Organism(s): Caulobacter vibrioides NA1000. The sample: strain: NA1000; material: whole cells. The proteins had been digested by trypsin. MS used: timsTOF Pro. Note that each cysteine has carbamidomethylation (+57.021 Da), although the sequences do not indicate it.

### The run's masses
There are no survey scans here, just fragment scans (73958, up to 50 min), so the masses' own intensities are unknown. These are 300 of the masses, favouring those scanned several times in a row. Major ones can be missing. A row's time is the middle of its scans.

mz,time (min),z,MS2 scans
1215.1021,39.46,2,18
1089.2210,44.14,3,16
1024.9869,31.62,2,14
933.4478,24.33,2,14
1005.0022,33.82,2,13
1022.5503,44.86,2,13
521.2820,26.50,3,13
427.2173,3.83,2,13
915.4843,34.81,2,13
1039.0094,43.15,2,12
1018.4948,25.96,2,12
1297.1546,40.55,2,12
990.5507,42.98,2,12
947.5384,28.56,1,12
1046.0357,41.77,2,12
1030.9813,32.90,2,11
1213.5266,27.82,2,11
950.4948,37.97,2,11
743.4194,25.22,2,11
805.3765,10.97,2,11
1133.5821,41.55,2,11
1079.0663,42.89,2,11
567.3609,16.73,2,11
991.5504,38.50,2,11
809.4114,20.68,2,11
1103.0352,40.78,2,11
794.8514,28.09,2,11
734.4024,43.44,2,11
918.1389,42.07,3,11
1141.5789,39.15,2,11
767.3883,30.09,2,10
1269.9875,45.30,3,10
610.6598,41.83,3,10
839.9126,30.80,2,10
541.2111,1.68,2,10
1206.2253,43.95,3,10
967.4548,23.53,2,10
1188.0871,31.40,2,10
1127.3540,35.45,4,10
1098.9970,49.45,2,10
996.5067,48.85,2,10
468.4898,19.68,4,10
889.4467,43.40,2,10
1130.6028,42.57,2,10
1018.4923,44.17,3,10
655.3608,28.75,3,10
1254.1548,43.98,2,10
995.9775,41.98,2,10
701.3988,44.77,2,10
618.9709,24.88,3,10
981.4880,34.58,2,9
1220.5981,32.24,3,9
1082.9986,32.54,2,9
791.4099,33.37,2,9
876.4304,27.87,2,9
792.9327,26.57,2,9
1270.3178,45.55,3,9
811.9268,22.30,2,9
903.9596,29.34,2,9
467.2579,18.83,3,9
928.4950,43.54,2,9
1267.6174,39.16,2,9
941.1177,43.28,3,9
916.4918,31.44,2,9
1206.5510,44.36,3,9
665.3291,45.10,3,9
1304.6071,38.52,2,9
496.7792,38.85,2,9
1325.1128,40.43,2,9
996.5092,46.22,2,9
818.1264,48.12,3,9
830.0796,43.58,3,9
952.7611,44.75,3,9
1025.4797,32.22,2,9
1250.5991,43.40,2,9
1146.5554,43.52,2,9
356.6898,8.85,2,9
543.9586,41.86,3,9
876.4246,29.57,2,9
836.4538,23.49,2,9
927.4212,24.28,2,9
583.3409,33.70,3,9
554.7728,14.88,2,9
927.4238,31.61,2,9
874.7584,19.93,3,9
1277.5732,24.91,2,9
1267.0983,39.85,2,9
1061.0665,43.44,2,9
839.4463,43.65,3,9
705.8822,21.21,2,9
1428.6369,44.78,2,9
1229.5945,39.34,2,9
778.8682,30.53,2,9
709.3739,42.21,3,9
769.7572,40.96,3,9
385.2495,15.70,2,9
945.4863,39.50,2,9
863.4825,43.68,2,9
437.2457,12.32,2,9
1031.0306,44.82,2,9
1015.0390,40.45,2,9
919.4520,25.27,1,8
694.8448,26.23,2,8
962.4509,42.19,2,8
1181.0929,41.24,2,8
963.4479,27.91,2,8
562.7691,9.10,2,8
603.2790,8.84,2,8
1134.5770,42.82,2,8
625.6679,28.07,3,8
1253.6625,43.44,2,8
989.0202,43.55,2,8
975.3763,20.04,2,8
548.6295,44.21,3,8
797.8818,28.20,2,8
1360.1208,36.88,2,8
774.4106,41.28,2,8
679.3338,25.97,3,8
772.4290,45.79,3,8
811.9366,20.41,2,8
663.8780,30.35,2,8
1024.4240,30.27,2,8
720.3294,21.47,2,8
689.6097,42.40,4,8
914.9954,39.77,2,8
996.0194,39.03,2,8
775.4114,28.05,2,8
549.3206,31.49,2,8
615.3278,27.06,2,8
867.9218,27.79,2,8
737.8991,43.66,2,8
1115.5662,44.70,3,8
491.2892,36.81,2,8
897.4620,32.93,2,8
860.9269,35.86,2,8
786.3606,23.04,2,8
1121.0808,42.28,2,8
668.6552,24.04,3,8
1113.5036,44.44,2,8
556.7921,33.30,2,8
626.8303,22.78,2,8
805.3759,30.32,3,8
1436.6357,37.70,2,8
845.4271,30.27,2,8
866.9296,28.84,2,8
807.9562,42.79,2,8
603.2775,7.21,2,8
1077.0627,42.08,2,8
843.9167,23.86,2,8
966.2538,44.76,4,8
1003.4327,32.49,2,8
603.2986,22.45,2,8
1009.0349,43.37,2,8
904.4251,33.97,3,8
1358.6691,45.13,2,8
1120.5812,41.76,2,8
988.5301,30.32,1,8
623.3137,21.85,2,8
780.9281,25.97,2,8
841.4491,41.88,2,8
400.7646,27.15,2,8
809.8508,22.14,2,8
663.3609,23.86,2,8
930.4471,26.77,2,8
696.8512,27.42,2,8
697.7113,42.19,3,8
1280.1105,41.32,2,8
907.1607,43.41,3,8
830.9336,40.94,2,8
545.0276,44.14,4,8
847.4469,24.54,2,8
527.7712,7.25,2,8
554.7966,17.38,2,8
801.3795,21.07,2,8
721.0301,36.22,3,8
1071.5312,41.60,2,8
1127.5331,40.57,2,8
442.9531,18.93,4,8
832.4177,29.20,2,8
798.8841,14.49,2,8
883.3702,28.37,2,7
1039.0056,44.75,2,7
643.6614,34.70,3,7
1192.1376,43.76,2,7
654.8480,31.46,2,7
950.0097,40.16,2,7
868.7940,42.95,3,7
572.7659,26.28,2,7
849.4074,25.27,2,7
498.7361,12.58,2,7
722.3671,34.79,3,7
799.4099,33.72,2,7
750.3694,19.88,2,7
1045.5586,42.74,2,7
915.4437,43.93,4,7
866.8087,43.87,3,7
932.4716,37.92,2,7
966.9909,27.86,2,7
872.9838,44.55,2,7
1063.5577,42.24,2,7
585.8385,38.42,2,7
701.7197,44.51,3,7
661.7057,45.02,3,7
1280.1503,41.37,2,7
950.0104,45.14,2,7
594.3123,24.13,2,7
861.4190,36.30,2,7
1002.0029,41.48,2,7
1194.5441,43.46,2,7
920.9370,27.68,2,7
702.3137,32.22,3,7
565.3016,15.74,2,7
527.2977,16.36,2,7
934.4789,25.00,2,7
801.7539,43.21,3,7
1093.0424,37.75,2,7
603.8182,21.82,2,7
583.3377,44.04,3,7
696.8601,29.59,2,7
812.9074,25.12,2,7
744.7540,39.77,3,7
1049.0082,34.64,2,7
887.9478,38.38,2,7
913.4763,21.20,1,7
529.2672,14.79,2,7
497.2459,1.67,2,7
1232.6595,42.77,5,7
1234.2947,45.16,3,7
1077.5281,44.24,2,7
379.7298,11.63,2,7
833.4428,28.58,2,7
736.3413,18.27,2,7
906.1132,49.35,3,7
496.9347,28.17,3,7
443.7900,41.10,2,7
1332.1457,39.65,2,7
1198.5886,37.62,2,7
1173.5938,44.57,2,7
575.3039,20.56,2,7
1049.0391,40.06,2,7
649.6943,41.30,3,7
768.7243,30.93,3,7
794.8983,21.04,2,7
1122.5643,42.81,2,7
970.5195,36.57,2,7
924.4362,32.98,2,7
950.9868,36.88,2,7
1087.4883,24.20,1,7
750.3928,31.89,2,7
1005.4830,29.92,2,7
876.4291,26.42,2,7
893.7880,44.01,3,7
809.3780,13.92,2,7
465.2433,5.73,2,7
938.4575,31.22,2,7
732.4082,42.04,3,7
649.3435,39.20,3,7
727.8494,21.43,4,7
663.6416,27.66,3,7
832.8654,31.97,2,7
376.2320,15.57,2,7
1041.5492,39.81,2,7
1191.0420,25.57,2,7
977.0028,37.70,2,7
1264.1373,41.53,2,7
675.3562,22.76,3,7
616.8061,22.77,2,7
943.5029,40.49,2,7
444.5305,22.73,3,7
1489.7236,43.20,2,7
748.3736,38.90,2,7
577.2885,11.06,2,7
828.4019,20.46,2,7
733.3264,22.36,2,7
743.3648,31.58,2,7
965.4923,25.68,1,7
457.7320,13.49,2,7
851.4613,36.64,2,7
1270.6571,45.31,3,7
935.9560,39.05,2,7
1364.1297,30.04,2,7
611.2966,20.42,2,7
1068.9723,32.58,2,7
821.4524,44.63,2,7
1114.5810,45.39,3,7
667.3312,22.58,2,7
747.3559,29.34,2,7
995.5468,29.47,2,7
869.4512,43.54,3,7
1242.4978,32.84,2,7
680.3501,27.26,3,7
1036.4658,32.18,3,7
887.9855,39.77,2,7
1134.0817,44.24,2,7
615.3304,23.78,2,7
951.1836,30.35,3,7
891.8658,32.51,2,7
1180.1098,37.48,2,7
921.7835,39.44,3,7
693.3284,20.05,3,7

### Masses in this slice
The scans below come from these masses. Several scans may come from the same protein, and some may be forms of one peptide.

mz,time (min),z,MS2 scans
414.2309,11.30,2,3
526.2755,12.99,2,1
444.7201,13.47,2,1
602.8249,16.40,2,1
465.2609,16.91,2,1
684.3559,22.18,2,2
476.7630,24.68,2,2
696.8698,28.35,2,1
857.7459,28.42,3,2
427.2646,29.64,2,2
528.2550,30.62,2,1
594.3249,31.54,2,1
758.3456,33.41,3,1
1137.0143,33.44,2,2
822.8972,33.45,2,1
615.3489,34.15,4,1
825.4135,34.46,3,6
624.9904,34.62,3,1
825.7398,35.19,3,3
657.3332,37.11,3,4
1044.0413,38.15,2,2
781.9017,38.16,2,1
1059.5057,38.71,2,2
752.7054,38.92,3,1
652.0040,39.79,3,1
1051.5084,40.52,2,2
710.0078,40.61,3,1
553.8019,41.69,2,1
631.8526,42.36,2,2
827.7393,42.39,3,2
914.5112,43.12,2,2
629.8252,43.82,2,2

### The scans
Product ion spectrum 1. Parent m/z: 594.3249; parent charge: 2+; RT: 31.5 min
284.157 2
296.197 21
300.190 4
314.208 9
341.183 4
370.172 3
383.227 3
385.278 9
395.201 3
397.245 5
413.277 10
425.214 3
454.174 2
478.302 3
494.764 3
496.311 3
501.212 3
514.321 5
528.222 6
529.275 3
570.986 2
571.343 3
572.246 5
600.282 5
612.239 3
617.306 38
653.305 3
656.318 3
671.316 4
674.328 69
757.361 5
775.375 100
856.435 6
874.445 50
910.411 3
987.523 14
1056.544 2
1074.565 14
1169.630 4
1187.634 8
Assigned peaks: y8 = 775.38, y7 = 674.33, y9 = 874.45, y6 = 617.31, b3-H2O = 296.20, y10 = 987.52, y11 = 1074.57, b4 = 413.28, a4 = 385.28, b3 = 314.21, y9-H2O = 856.44, b5 = 514.32, y8-H2O = 757.36, y6-NH3 = 600.28, internal SIV = 300.19, internal TGPN = 370.17, y11-NH3²⁺ = 529.28, b5-H2O = 496.31, b6 = 571.34, y11-H2O = 1056.54
Peptide: LSIVTGPNMAGK
Estimated confidence: near certain

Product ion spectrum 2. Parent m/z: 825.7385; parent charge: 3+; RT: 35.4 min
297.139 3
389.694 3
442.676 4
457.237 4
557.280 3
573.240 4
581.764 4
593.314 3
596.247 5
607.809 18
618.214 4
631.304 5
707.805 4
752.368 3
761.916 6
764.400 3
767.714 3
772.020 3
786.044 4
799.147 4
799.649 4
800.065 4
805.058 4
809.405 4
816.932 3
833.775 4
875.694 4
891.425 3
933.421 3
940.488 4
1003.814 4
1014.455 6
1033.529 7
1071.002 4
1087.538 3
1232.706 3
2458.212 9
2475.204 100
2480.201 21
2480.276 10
Assigned peaks: p = 2475.20, y11²⁺ = 607.81, y20²⁺ = 1033.53, b6 = 596.25, b13²⁺ = 631.30, b12²⁺ = 581.76, y18²⁺ = 940.49
Peptide: GTHNGQ[+0.9840]PIPMAGVPQHAAEAYLSK
Estimated confidence: long shot
Runners-up: GTHN[+0.9840]GQPIPMAGVPQHAAEAYLSK (long shot)

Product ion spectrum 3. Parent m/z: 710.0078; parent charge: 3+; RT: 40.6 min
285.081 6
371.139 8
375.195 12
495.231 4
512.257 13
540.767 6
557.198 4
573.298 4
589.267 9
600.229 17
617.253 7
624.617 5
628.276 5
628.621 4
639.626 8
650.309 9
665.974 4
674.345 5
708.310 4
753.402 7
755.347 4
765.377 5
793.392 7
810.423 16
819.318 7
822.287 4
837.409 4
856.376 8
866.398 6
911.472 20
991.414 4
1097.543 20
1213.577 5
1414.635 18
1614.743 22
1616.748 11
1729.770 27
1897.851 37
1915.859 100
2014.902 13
Assigned peaks: y16 = 1915.86, y16-H2O = 1897.85, y15 = 1729.77, y14 = 1614.74, y9 = 1097.54, y8 = 911.47, y12 = 1414.64, y7 = 810.42, y4 = 512.26, y17 = 2014.90, y3 = 375.20, b14 = 1616.75, y11²⁺ = 650.31, y15-H2O²⁺ = 856.38, y7-NH3 = 793.39, y6 = 753.40, y9-NH3²⁺ = 540.77, y4-NH3 = 495.23, y13-H2O²⁺ = 755.35
Peptide: LVWDSLDSDWTGQLHAER
Estimated confidence: near certain

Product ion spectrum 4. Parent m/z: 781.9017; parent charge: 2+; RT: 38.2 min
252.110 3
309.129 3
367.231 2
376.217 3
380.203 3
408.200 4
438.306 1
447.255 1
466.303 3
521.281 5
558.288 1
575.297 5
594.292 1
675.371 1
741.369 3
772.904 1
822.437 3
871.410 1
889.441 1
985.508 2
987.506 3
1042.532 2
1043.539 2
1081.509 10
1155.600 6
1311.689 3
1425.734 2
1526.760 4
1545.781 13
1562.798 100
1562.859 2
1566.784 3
Assigned peaks: p = 1562.80, y11 = 1155.60, b5 = 521.28, b4 = 408.20, b3 = 309.13, b2 = 252.11, y13 = 1311.69, b9 = 987.51, a4 = 380.20, b7 = 741.37, y4 = 376.22, y8 = 822.44, y14 = 1425.73, y9 = 985.51, y10 isotope = 1043.54, y10 = 1042.53, y5 = 447.26, y7 = 675.37, p-H2O²⁺ = 772.90, b11²⁺ = 594.29, y6-H2O = 558.29, b8-NH3 = 871.41
Peptide: HNGVLGYFVEATAGK
Estimated confidence: near certain

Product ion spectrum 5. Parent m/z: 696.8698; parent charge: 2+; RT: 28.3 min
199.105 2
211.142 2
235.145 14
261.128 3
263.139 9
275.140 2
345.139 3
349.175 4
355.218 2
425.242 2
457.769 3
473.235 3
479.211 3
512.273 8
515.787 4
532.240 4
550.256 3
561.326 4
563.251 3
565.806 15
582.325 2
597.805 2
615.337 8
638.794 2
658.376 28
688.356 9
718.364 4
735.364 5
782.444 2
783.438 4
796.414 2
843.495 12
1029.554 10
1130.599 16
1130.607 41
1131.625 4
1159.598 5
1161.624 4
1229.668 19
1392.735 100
Assigned peaks: p = 1392.74, y11 = 1130.61, y6 = 658.38, y12 = 1229.67, y11²⁺ = 565.81, a2 = 235.15, y8 = 843.50, y10 = 1029.55, p-NH3²⁺ = 688.36, b2 = 263.14, y12²⁺ = 615.34, internal PIVDS = 512.27, b7 = 735.36, b11 = 1159.60, b5-H2O = 532.24, y5 = 561.33, y3 = 349.18, internal TDAG = 345.14, b4 = 479.21, y9²⁺ = 457.77, b5 = 550.26, internal PI = 211.14, internal PIVD = 425.24
Peptide: YVTDAGKPIVDSK
Estimated confidence: near certain

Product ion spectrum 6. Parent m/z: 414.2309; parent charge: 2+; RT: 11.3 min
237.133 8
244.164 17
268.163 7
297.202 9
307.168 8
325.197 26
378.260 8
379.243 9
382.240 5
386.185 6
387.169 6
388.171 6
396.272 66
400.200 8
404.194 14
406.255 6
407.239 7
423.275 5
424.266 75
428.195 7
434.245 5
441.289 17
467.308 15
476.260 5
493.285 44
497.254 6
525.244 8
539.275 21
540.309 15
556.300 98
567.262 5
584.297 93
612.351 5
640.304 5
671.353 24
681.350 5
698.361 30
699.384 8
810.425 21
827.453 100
Assigned peaks: p = 827.45, a5 = 556.30, b5 = 584.30, b4 = 424.27, a4 = 396.27, b3 = 325.20, y6 = 671.35, y2 = 244.16, y3 = 404.19, a3 = 297.20, internal PAVCP = 525.24, b2-NH3 = 237.13, internal PAV = 268.16, b4-NH3 = 407.24, internal PAVC = 428.20, b4-H2O = 406.26, y3-H2O = 386.19, y3-NH3 = 387.17, b6 = 681.35
Peptide: RPAVCPK
Estimated confidence: near certain

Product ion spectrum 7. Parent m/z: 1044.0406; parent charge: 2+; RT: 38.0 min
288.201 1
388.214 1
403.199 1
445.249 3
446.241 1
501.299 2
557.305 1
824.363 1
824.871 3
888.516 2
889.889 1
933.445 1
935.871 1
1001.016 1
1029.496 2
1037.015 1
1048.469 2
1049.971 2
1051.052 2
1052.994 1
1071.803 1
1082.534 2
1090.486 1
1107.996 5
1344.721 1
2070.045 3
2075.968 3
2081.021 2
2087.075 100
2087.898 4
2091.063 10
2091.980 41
Assigned peaks: p = 2087.08, b8 = 888.52, y2 = 288.20, y5 = 557.31, b13 = 1344.72
Peptide: TKADILFVGNVGEEGPGDLR
Estimated confidence: toss-up

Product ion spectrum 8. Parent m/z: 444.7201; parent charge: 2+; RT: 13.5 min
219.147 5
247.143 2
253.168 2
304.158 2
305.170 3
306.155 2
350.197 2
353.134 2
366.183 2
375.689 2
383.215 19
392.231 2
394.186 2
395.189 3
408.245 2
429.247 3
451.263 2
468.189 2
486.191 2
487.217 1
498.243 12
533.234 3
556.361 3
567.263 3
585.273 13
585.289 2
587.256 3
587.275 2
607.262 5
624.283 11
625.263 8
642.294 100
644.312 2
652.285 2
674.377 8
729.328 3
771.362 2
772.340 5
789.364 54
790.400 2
Assigned peaks: y6 = 642.29, y7 = 789.36, y3 = 383.22, y5 = 585.27, y4 = 498.24, y6-H2O = 624.28, y6-NH3 = 625.26, a2 = 219.15, y7-NH3 = 772.34, y7²⁺ = 395.19, y5-H2O = 567.26, b2 = 247.14, y3-NH3 = 366.18, y7-H2O = 771.36
Peptide: VFGSDAHR
Estimated confidence: near certain

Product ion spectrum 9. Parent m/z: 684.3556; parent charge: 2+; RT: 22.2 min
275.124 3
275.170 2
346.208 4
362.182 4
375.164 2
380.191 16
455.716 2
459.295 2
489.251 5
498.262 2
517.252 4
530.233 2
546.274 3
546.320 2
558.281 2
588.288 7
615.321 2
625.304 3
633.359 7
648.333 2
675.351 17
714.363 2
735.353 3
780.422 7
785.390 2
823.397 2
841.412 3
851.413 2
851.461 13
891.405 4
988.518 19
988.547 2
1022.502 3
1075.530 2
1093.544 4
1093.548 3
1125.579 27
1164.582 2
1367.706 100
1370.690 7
Assigned peaks: p = 1367.71, y11 = 1125.58, y10 = 988.52, p-H2O²⁺ = 675.35, b3 = 380.19, y9 = 851.46, y7 = 633.36, y8 = 780.42, b5 = 588.29, b4 = 517.25, y4 = 346.21, b3-H2O = 362.18, b10 = 1093.54, b8-H2O = 891.41, internal HH = 275.12, b6 = 735.35, b9 = 1022.50, y3 = 275.17, b11 = 1164.58, y6 = 546.32, b10-H2O = 1075.53, y5 = 459.30
Peptide: ELHHAFSSIAAGK
Estimated confidence: near certain

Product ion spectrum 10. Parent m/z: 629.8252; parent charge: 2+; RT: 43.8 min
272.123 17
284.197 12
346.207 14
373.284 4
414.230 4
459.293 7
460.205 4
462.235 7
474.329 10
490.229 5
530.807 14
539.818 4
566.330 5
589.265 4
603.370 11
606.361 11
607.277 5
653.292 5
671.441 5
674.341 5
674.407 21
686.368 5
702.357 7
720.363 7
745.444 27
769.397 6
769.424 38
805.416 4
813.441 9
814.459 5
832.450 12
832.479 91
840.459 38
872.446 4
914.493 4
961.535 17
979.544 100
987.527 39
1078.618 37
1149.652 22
Assigned peaks: y9 = 987.53, y7 = 769.42, y8 = 840.46, b3 = 272.12, y4 = 346.21, y6 = 606.36, a5 = 462.24, y5 = 459.29, b5 = 490.23, b6 = 653.29
Peptide: GDVFAYFIAGAK
Estimated confidence: near certain

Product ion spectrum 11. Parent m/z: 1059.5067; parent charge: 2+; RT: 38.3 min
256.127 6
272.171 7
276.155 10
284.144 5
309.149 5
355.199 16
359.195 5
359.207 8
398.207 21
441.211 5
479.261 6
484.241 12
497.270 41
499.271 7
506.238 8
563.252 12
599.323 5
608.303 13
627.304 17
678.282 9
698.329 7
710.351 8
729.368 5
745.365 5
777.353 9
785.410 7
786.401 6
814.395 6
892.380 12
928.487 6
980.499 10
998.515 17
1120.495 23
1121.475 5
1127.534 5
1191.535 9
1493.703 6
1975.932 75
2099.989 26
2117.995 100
Assigned peaks: p = 2118.00, y19 = 1975.93, b6 = 497.27, y10 = 1120.50, b5 = 398.21, b11 = 998.52, internal PSAV = 355.20, b7-H2O = 608.30, y5 = 563.25, y8 = 892.38, internal PSAVE = 484.24, b11-H2O = 980.50, y6 = 678.28, y11 = 1191.54, y7 = 777.35, y3 = 359.21, y4 = 506.24, y2 = 272.17, internal APS = 256.13, a9 = 786.40, b9 = 814.40, b6-H2O = 479.26, y11-CH4SO = 1127.53
Peptide: AAPSAVETSLADLDVDGM[+15.9949]SPR
Estimated confidence: near certain

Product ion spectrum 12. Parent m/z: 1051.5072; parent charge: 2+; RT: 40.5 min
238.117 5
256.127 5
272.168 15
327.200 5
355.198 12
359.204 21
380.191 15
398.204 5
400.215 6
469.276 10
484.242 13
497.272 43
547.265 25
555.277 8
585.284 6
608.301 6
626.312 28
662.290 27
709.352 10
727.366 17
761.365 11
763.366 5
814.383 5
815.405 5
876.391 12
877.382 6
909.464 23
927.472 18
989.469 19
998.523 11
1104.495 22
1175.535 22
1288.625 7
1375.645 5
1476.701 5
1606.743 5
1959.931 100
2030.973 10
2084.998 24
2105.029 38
Compared with scan 11, the neutral mass is about 16.00 Da lighter. Recurring here: that scan's b5, b6, b9, b11, y2 and y3. Shifted by that mass: scan 11's y5 to 547.27, y6 to 662.29, y7 to 761.37, y8 to 876.39, y10 to 1104.50.
Assigned peaks: y19 = 1959.93, b6 = 497.27, b7 = 626.31, y6 = 662.29, y5 = 547.27, b10-H2O = 909.46, y11 = 1175.54, y10 = 1104.50, y3 = 359.20, y9 = 989.47, b10 = 927.47, b8 = 727.37, y2 = 272.17, b5-H2O = 380.19, internal PSAVE = 484.24, y8 = 876.39, internal PSAV = 355.20, y7 = 761.37, b11 = 998.52, a6 = 469.28, b8-H2O = 709.35, y20 = 2030.97, y12 = 1288.63, b7-H2O = 608.30, internal PSAVET = 585.28, b5 = 398.20, internal APS = 256.13, internal APS-H2O = 238.12, y14 = 1476.70, b9 = 814.38, y13 = 1375.65
Peptide: AAPSAVETSLADLDVDGMSPR
Estimated confidence: near certain

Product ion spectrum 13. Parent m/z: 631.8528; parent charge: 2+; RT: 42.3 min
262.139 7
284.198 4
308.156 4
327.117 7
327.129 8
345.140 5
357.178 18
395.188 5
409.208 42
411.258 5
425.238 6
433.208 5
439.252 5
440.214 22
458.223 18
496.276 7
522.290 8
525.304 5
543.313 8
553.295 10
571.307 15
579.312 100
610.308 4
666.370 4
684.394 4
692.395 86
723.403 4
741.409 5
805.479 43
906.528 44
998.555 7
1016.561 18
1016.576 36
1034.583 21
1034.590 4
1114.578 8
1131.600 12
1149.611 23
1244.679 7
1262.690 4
Assigned peaks: y5 = 579.31, y6 = 692.40, y8 = 906.53, y7 = 805.48, y3 = 409.21, y9-H2O = 1016.58, y10 = 1149.61, b4-H2O = 440.21, b3 = 357.18, b4 = 458.22, b5 = 571.31, y10-H2O = 1131.60, b5-H2O = 553.30, internal DQT-H2O = 327.13, y4 = 522.29, a5 = 543.31, y2 = 262.14, internal GIFD = 433.21, b7 = 741.41, internal DQT = 345.14, b7-H2O = 723.40, b6 = 684.39, y9 = 1034.59, internal LIG = 284.20, p = 1262.69
Peptide: LDQTLIGIFDK
Estimated confidence: near certain

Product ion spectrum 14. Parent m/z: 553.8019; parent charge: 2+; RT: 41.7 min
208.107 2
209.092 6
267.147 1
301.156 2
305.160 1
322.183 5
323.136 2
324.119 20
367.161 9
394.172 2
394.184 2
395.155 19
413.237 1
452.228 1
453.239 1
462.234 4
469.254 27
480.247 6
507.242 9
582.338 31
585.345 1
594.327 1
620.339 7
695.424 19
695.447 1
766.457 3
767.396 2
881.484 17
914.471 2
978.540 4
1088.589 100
Assigned peaks: y4 = 582.34, y3 = 469.25, b3-NH3 = 324.12, y5 = 695.42, b4-NH3 = 395.16, y7 = 881.48, b6-H2O = 620.34, b2-NH3 = 209.09, y2 = 322.18, y8 = 978.54, y6 = 766.46, b2-H2O = 208.11, b8-H2O = 914.47, b3-H2O = 323.14, b4-H2O = 394.17, y3-NH3 = 452.23, internal DALI = 413.24, y2-NH3 = 305.16
Peptide: QPDALIFFR
Estimated confidence: near certain

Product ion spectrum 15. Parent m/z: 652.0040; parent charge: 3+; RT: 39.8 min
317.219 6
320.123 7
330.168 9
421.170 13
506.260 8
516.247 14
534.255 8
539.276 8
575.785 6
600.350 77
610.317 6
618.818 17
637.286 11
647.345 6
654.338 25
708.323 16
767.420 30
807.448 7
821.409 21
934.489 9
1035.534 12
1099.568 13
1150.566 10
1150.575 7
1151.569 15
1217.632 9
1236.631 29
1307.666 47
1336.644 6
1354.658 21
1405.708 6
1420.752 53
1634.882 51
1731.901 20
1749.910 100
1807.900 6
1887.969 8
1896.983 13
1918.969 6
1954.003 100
Assigned peaks: p = 1954.00, y15 = 1749.91, y5 = 600.35, y12 = 1420.75, y14 = 1634.88, y11 = 1307.67, y13²⁺ = 767.42, y10 = 1236.63, y11²⁺ = 654.34, b12 = 1354.66, y15-H2O = 1731.90, y10²⁺ = 618.82, b5-H2O = 516.25, y9 = 1099.57, b4 = 421.17, y16 = 1896.98, internal DTL = 330.17, b5 = 534.26, a5 = 506.26, b3 = 320.12, y3 = 317.22, b16 = 1807.90, b6 = 647.35, b12-H2O = 1336.64
Peptide: GFDTLLAHRPMDPWLGK
Estimated confidence: near certain

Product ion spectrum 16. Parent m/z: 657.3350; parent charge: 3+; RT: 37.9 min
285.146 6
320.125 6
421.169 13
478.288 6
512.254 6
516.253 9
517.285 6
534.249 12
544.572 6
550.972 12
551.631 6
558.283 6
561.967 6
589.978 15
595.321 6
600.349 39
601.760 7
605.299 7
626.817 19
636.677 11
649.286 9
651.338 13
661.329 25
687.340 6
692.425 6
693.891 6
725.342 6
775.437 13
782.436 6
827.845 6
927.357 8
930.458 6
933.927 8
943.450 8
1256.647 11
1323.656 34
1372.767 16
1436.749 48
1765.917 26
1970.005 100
Relative to scan 15, this peptide measures about 15.99 Da heavier. Shared peaks include scan 15's b3, b4, b5 and y5. Shifted by that mass, divided by the ion's charge: that scan's y10²⁺ to 626.82, y11 to 1323.66, y12 to 1436.75, y15 to 1765.92.
Assigned peaks: y12 = 1436.75, y5 = 600.35, y11 = 1323.66, y15 = 1765.92, y10²⁺ = 626.82, b4 = 421.17, p-H2O³⁺ = 651.34, b5 = 534.25, b5-H2O = 516.25, b3 = 320.13, y9²⁺ = 558.28, internal LAHR = 478.29, b13-H2O²⁺ = 725.34
Peptide: GFDTLLAHRPM[+15.9949]DPWLGK
Estimated confidence: near certain

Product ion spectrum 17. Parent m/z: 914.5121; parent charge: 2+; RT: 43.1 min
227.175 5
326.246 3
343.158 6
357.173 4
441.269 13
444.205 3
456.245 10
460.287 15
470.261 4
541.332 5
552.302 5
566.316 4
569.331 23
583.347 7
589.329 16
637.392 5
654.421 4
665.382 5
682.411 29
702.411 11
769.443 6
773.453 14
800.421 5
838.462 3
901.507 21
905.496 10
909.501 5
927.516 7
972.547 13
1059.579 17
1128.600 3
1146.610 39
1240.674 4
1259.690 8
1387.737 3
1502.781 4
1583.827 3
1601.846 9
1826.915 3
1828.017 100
Assigned peaks: p = 1828.02, y11 = 1146.61, b6 = 682.41, b5 = 569.33, y8 = 901.51, y10 = 1059.58, y5 = 589.33, y4 = 460.29, y7 = 773.45, b4 = 441.27, y9 = 972.55, y6 = 702.41, p-H2O²⁺ = 905.50, internal LVDQ = 456.25, y15 = 1601.85, y12 = 1259.69, b9 = 927.52, b7 = 769.44, internal VDQ = 343.16, a5 = 541.33, b2 = 227.18, b9-H2O = 909.50, b6-NH3 = 665.38, b5-NH3 = 552.30, a6 = 654.42, y14 = 1502.78, b8-H2O = 838.46, y15-H2O = 1583.83, y11-H2O = 1128.60, b3 = 326.25, y13 = 1387.74
Peptide: LLVDQISSAQALETLAR
Estimated confidence: near certain

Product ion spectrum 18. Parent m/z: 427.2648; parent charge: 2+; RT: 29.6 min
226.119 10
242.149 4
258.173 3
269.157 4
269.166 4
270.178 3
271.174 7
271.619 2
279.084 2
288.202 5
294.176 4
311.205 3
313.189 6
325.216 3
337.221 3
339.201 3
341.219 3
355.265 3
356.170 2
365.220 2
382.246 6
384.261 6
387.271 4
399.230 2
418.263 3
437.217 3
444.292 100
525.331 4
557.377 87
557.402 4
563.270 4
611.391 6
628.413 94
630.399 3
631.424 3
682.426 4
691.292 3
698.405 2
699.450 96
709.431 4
Assigned peaks: y4 = 444.29, y7 = 699.45, y6 = 628.41, y5 = 557.38, b3 = 226.12, y2-NH3 = 271.17, y6-NH3 = 611.39, internal AALG = 313.19, y2 = 288.20, y3 = 387.27, y7-NH3 = 682.43, internal ALG = 242.15, p-H2O²⁺ = 418.26, internal ALGV = 341.22
Peptide: GPAALGVIR
Estimated confidence: near certain

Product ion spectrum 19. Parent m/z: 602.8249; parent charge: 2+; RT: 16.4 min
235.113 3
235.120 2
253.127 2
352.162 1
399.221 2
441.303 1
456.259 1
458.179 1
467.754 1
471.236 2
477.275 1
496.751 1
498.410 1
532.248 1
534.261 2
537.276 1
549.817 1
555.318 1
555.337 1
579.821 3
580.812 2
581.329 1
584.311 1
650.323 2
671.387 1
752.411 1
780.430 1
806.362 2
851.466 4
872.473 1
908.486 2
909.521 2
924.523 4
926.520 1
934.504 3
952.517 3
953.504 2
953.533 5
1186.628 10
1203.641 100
Assigned peaks: b9 = 851.47, a10 = 924.52, b10 = 952.52, b10-H2O = 934.50, y2 = 253.13, b4 = 399.22, y7 = 650.32, b5 = 555.32, y10²⁺ = 496.75, b8 = 780.43, b10-H2O²⁺ = 467.75
Peptide: VIGERPAGATPH
Estimated confidence: very likely

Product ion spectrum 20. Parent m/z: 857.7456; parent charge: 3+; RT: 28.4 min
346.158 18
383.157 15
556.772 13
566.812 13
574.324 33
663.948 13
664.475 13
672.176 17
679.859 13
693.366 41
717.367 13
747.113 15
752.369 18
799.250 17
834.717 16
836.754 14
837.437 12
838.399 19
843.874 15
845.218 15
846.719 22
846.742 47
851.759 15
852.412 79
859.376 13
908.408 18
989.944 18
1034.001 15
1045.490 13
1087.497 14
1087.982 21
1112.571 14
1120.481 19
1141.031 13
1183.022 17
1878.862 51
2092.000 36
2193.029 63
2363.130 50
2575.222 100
Assigned peaks: y21 = 2193.03, y18 = 1878.86, y23 = 2363.13, b7 = 693.37, y20 = 2092.00, y6 = 574.32, y15²⁺ = 752.37, p-H2O³⁺ = 851.76, y11²⁺ = 566.81
Peptide: AHGLTNVEMDAEGNVM[+15.9949]GVRPGTATK
Estimated confidence: very likely

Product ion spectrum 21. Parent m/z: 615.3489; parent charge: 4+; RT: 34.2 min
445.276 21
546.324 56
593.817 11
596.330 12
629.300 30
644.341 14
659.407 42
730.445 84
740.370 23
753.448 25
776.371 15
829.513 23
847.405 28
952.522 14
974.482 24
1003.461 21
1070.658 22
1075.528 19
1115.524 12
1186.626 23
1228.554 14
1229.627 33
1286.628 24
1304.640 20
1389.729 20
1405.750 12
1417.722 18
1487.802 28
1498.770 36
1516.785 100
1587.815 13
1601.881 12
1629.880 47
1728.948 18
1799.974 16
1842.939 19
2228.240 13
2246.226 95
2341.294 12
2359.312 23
Assigned peaks: b15 = 1516.79, y23 = 2246.23, y8 = 730.45, y6 = 546.32, b16 = 1629.88, y7 = 659.41, b15-H2O = 1498.77, y24 = 2359.31, y9 = 829.51, b12 = 1186.63, y11 = 1070.66, y5 = 445.28, b17 = 1728.95, b18 = 1799.97, b13²⁺ = 644.34, b10 = 952.52, y24-H2O = 2341.29, a16 = 1601.88, b12²⁺ = 593.82
Peptide: VIGERPAGATPHTTQIVALTAGAVK
Estimated confidence: near certain

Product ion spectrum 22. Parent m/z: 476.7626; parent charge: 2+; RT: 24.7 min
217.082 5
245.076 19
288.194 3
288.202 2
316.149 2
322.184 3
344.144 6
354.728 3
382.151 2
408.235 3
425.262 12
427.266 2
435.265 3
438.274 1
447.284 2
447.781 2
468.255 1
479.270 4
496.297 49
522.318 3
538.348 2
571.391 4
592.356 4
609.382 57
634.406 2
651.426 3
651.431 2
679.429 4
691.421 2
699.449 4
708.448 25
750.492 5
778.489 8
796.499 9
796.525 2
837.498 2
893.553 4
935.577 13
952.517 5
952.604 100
Assigned peaks: y5 = 609.38, y4 = 496.30, y6 = 708.45, b2 = 245.08, y3 = 425.26, b3 = 344.14, p = 952.52, a2 = 217.08, y4-NH3 = 479.27, y5-NH3 = 592.36, y6²⁺ = 354.73, internal IAH = 322.18, y3-NH3 = 408.24, y6-NH3 = 691.42, y2 = 288.20, a3 = 316.15, y7 = 837.50
Peptide: DEVIAHLR
Estimated confidence: near certain
Apparently also in the isolation window: RPQLALVR, charge 2, m/z 476.81; its peaks: y5 = 571.39, y6 = 699.45, b7 = 778.49, y7 = 796.50

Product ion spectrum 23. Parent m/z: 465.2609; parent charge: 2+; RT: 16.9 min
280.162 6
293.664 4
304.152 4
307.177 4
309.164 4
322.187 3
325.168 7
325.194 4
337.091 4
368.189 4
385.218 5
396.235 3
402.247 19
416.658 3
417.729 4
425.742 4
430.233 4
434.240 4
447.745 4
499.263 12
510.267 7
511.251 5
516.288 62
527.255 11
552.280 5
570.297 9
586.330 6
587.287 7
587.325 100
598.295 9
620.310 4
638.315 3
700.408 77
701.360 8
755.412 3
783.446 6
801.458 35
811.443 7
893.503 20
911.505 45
Assigned peaks: y5 = 587.33, y6 = 700.41, y4 = 516.29, y7 = 801.46, y3 = 402.25, y4-NH3 = 499.26, y5-NH3 = 570.30, b5-H2O = 510.27, y7-H2O = 783.45, y3-NH3 = 385.22, b5-NH3 = 511.25, b7 = 755.41
Peptide: QTLANQVR
Estimated confidence: near certain

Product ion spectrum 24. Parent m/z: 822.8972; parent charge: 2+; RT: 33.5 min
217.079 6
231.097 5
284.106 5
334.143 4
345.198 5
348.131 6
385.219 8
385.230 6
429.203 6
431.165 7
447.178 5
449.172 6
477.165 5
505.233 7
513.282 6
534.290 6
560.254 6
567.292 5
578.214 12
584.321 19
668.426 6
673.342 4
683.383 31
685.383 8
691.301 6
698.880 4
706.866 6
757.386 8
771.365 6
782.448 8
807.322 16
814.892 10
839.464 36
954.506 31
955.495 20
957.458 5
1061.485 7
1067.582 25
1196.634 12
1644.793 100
Assigned peaks: p = 1644.79, y8 = 839.46, y6 = 683.38, y9 = 954.51, y10 = 1067.58, y5 = 584.32, b5 = 578.21, y11 = 1196.63, y3 = 385.22, y14²⁺ = 757.39, y7 = 782.45, b10 = 1061.49, b4-H2O = 431.17, b4 = 449.17, b6 = 691.30, y13²⁺ = 706.87, y10²⁺ = 534.29, y4 = 513.28, y5-NH3 = 567.29
Peptide: MTSEELDGVVAQTHK
Estimated confidence: near certain

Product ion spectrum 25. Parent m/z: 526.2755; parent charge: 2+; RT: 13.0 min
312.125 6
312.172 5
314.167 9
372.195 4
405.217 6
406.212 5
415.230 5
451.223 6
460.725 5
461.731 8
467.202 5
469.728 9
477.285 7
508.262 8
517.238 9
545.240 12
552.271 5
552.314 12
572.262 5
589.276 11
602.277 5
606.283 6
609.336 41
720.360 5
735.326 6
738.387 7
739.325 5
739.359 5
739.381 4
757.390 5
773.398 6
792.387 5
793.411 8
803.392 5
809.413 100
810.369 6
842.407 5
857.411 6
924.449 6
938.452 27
Assigned peaks: y8 = 809.41, y6 = 609.34, y9 = 938.45, y5 = 552.31, y9²⁺ = 469.73, b3 = 314.17, y7 = 738.39, y8²⁺ = 405.22, y9-H2O²⁺ = 460.73, y8-NH3 = 792.39, y7-H2O = 720.36
Peptide: IEAEGGKYGK
Estimated confidence: near certain

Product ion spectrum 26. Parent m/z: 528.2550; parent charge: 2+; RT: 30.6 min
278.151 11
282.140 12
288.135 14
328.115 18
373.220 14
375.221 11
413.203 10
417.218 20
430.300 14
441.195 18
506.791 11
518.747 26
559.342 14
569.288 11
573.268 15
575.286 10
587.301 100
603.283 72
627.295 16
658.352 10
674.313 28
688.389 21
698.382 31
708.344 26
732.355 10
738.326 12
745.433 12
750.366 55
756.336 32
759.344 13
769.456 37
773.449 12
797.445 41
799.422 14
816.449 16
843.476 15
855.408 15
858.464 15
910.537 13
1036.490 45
Assigned peaks: y5 = 587.30, y6 = 750.37, internal PDDL = 441.20, internal PDD = 328.12, b3-H2O = 288.14, a3 = 278.15, y3 = 375.22, y5-H2O = 569.29, y6-H2O = 732.36
Peptide: GTFYPDDLK
Estimated confidence: very likely
Apparently also in the isolation window: LRELEGVLAGEGQGR, charge 3, m/z 528.62; its peaks: y4 = 417.22, y6 = 603.28, b6 = 698.38, b8 = 910.54

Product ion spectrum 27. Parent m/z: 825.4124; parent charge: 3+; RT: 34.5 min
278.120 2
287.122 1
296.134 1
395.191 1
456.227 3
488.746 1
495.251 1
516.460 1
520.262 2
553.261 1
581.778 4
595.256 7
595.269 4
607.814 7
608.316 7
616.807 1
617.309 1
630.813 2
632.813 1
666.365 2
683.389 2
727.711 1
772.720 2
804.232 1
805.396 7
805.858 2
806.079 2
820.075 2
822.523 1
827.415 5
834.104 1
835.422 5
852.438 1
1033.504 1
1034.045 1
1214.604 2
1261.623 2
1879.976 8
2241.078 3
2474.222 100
Assigned peaks: p = 2474.22, y18 = 1879.98, y11²⁺ isotope = 608.32, y11²⁺ = 607.81, b6 = 595.26, b8 = 805.40, y16²⁺ = 835.42, internal PMAGV = 456.23, b22 = 2241.08, b13²⁺ = 630.81, y11 = 1214.60, b3-H2O = 278.12, y22³⁺ = 772.72, b10 = 1033.50, y8 = 852.44, b3 = 296.13, y9²⁺ = 495.25
Peptide: GTHNGQPIPMAGVPQHAAEAYLSK
Estimated confidence: very likely

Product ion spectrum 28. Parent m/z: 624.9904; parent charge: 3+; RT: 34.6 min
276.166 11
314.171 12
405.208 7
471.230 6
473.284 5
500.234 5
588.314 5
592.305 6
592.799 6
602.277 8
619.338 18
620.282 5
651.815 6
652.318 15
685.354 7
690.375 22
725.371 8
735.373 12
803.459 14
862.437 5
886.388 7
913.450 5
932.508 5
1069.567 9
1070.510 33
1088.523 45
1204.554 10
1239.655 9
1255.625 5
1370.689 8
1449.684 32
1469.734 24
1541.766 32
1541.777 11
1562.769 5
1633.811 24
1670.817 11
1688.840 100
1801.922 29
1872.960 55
Assigned peaks: y14 = 1688.84, p = 1872.96, b9 = 1070.51, y13 = 1541.77, y15 = 1801.92, y6 = 690.38, y5 = 619.34, y7 = 803.46, internal ELA = 314.17, y14-H2O = 1670.82, y2 = 276.17, y9 = 1069.57, y11²⁺ = 685.35, y3 = 405.21, b8²⁺ = 471.23, b10²⁺ = 592.31, y8 = 932.51
Peptide: ALFATHYHELATLETR
Estimated confidence: near certain

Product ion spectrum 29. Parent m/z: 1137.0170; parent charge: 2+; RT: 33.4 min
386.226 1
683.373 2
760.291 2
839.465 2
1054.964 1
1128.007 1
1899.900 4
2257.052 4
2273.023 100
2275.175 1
Assigned peaks: p = 2273.02, y18 = 1899.90, b7 = 760.29, y6 = 683.37, y8 = 839.47, b20-H2O²⁺ = 1054.96, p-H2O²⁺ = 1128.01
Peptide: EDEPTGMTSEELDGVVAQTHK
Estimated confidence: toss-up

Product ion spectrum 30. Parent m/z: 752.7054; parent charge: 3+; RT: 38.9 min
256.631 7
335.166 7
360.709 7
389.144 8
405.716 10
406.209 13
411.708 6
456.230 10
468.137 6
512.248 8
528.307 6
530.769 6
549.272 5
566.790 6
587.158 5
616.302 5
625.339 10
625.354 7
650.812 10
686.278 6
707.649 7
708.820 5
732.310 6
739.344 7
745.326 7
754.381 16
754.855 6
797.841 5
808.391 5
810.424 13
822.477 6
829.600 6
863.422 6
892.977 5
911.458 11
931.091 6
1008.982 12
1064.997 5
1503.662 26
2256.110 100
Relative to scan 3, the neutral mass is about 128.09 Da heavier. Recurring here: scan 3's y4, y7 and y8.
Assigned peaks: y7 = 810.42, y8 = 911.46, y8²⁺ = 456.23, y5 = 625.34, y7²⁺ = 405.72, y4 = 512.25, y4²⁺ = 256.63, y9²⁺ = 549.27
Peptide: KLVWDSLDSDWTGQLHAER
Estimated confidence: very likely

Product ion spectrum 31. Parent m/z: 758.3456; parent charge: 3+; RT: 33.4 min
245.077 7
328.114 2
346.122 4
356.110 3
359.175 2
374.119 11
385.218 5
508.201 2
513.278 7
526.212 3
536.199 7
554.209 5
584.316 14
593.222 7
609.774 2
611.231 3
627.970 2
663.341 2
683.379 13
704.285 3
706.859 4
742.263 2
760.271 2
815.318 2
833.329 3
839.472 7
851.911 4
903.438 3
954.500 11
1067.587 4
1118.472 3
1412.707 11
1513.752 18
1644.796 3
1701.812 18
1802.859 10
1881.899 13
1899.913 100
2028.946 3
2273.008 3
Compared with scan 24, this peptide measures about 628.24 Da heavier. Recurring here: that scan's y3, y4, y5, y6, y8, y9, y10 and y13²⁺.
Assigned peaks: y18 = 1899.91, y16 = 1701.81, y14 = 1513.75, y5 = 584.32, y18-H2O = 1881.90, y6 = 683.38, b3 = 374.12, y9 = 954.50, y13 = 1412.71, y17 = 1802.86, y4 = 513.28, y8 = 839.47, b2 = 245.08, b5-H2O = 554.21, y3 = 385.22, y13²⁺ = 706.86, a3 = 346.12, y10 = 1067.59, b3-H2O = 356.11, y19 = 2028.95, b6-H2O = 611.23, y15 = 1644.80, b7-H2O = 742.26, b7 = 760.27, y12²⁺ = 663.34
Peptide: EDEPTGMTSEELDGVVAQTHK
Estimated confidence: near certain

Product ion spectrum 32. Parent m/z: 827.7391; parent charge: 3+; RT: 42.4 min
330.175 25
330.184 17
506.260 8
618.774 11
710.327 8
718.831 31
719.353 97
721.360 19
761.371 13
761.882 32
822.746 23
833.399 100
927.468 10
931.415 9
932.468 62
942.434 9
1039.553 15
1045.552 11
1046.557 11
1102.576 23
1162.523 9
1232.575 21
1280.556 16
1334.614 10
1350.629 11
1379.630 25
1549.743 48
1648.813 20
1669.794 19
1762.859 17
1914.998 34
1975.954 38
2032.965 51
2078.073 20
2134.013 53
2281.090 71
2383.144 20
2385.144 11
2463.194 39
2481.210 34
Assigned peaks: y8 = 833.40, y7 = 719.35, y23 = 2281.09, y9 = 932.47, y22 = 2134.01, y21 = 2032.97, b16 = 1549.74, y20 = 1975.95, p = 2481.21, b15²⁺ = 718.83, b14 = 1379.63, y11 = 1102.58, b13 = 1232.58, b17 = 1648.81, b18 = 1762.86, b3-H2O = 330.18, y10 isotope = 1046.56, y10 = 1045.55, b5 = 506.26
Peptide: VTFTGPGGHSYGAFGIVNPMAAMAK
Estimated confidence: very likely

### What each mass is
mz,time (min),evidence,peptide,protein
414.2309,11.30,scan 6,RPAVCPK,TIGR02300 family protein (A0A0H3CDT2)
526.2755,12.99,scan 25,IEAEGGKYGK,fabA
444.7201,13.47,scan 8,VFGSDAHR,Uncharacterized protein (A0A0H3C788)
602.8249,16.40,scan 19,VIGERPAGATPH,Aminoacyl-histidine dipeptidase (A0A0H3CE08)
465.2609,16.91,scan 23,QTLANQVR,mutS
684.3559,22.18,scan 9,ELHHAFSSIAAGK,Enoyl-CoA hydratase (A0A0H3C7R8)
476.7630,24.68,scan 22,DEVIAHLR,PEP phosphonomutase related enzyme (A0A0H3CAU0)
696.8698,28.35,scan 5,YVTDAGKPIVDSK,Dihydroorotase (A0A0H3CAV9)
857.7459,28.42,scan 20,AHGLTNVEMDAEGNVM[+15.9949]GVRPGTATK,Aminoacyl-histidine dipeptidase (A0A0H3CE08)
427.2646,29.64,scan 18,GPAALGVIR,Enoyl-CoA hydratase (A0A0H3C7R8)
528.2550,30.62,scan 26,GTFYPDDLK,DUF72 domain-containing protein (A0A0H3CBQ6)
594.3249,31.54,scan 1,LSIVTGPNMAGK,mutS
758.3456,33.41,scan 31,EDEPTGMTSEELDGVVAQTHK,DUF72 domain-containing protein (A0A0H3CBQ6)
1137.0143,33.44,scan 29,EDEPTGMTSEELDGVVAQTHK (uncertain),"DUF72 domain-containing protein (A0A0H3CBQ6), if the peptide is right"
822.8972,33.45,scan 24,MTSEELDGVVAQTHK,DUF72 domain-containing protein (A0A0H3CBQ6)
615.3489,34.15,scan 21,VIGERPAGATPHTTQIVALTAGAVK,Aminoacyl-histidine dipeptidase (A0A0H3CE08)
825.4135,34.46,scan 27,GTHNGQPIPMAGVPQHAAEAYLSK,mutS
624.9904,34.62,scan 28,ALFATHYHELATLETR,mutS
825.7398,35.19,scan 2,GTHNGQ[+0.9840]PIPMAGVPQHAAEAYLSK (only a guess),"mutS, if the peptide is right"
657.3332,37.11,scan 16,GFDTLLAHRPM[+15.9949]DPWLGK,Dihydroorotase (A0A0H3CAV9)
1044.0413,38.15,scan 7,TKADILFVGNVGEEGPGDLR (uncertain),"Aminoacyl-histidine dipeptidase (A0A0H3CE08), if the peptide is right"
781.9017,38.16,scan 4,HNGVLGYFVEATAGK,mutS
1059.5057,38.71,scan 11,AAPSAVETSLADLDVDGM[+15.9949]SPR,mutS
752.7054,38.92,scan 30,KLVWDSLDSDWTGQLHAER,Enoyl-CoA hydratase (A0A0H3C7R8)
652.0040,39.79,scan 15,GFDTLLAHRPMDPWLGK,Dihydroorotase (A0A0H3CAV9)
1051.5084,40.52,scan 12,AAPSAVETSLADLDVDGMSPR,mutS
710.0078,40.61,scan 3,LVWDSLDSDWTGQLHAER,Enoyl-CoA hydratase (A0A0H3C7R8)
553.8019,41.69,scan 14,QPDALIFFR,mutS
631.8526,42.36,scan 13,LDQTLIGIFDK,Aminoacyl-histidine dipeptidase (A0A0H3CE08)
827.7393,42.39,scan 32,VTFTGPGGHSYGAFGIVNPMAAMAK,Aminoacyl-histidine dipeptidase (A0A0H3CE08)
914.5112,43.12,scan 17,LLVDQISSAQALETLAR,Dihydroorotase (A0A0H3CAV9)
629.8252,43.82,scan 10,GDVFAYFIAGAK,DUF72 domain-containing protein (A0A0H3CBQ6)

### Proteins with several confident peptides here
- Scans 1, 4, 11, 12, 14, 23, 27 and 28: 7 peptides of DNA mismatch repair protein MutS (mutS, Q9AC54). These scans cover residues 32-40, 67-90, 496-510, 527-534, 650-661, 764-779 and 868-888 of its 903 residues. Scan 2 may belong here too.
- Scans 3, 9, 18 and 30: 4 peptides of Enoyl-CoA hydratase (CCNA_01927, A0A0H3C7R8). These scans cover residues 35-47 and 210-237 of its 267 residues.
- Scans 5, 15, 16 and 17: 3 peptides of Dihydroorotase (CCNA_02526, A0A0H3CAV9). These scans cover residues 156-168, 179-195 and 236-252 of its 433 residues.
- Scans 10, 24, 26 and 31: 4 peptides of DUF72 domain-containing protein (CCNA_03207, A0A0H3CBQ6). These scans cover residues 44-52, 223-243 and 248-259 of its 275 residues. Scan 29 may belong here too.
- Scans 13, 19, 20, 21 and 32: 5 peptides of Aminoacyl-histidine dipeptidase (CCNA_03127, A0A0H3CE08). These scans cover residues 86-110, 230-254, 307-317 and 339-363 of its 432 residues. Scan 7 may belong here too.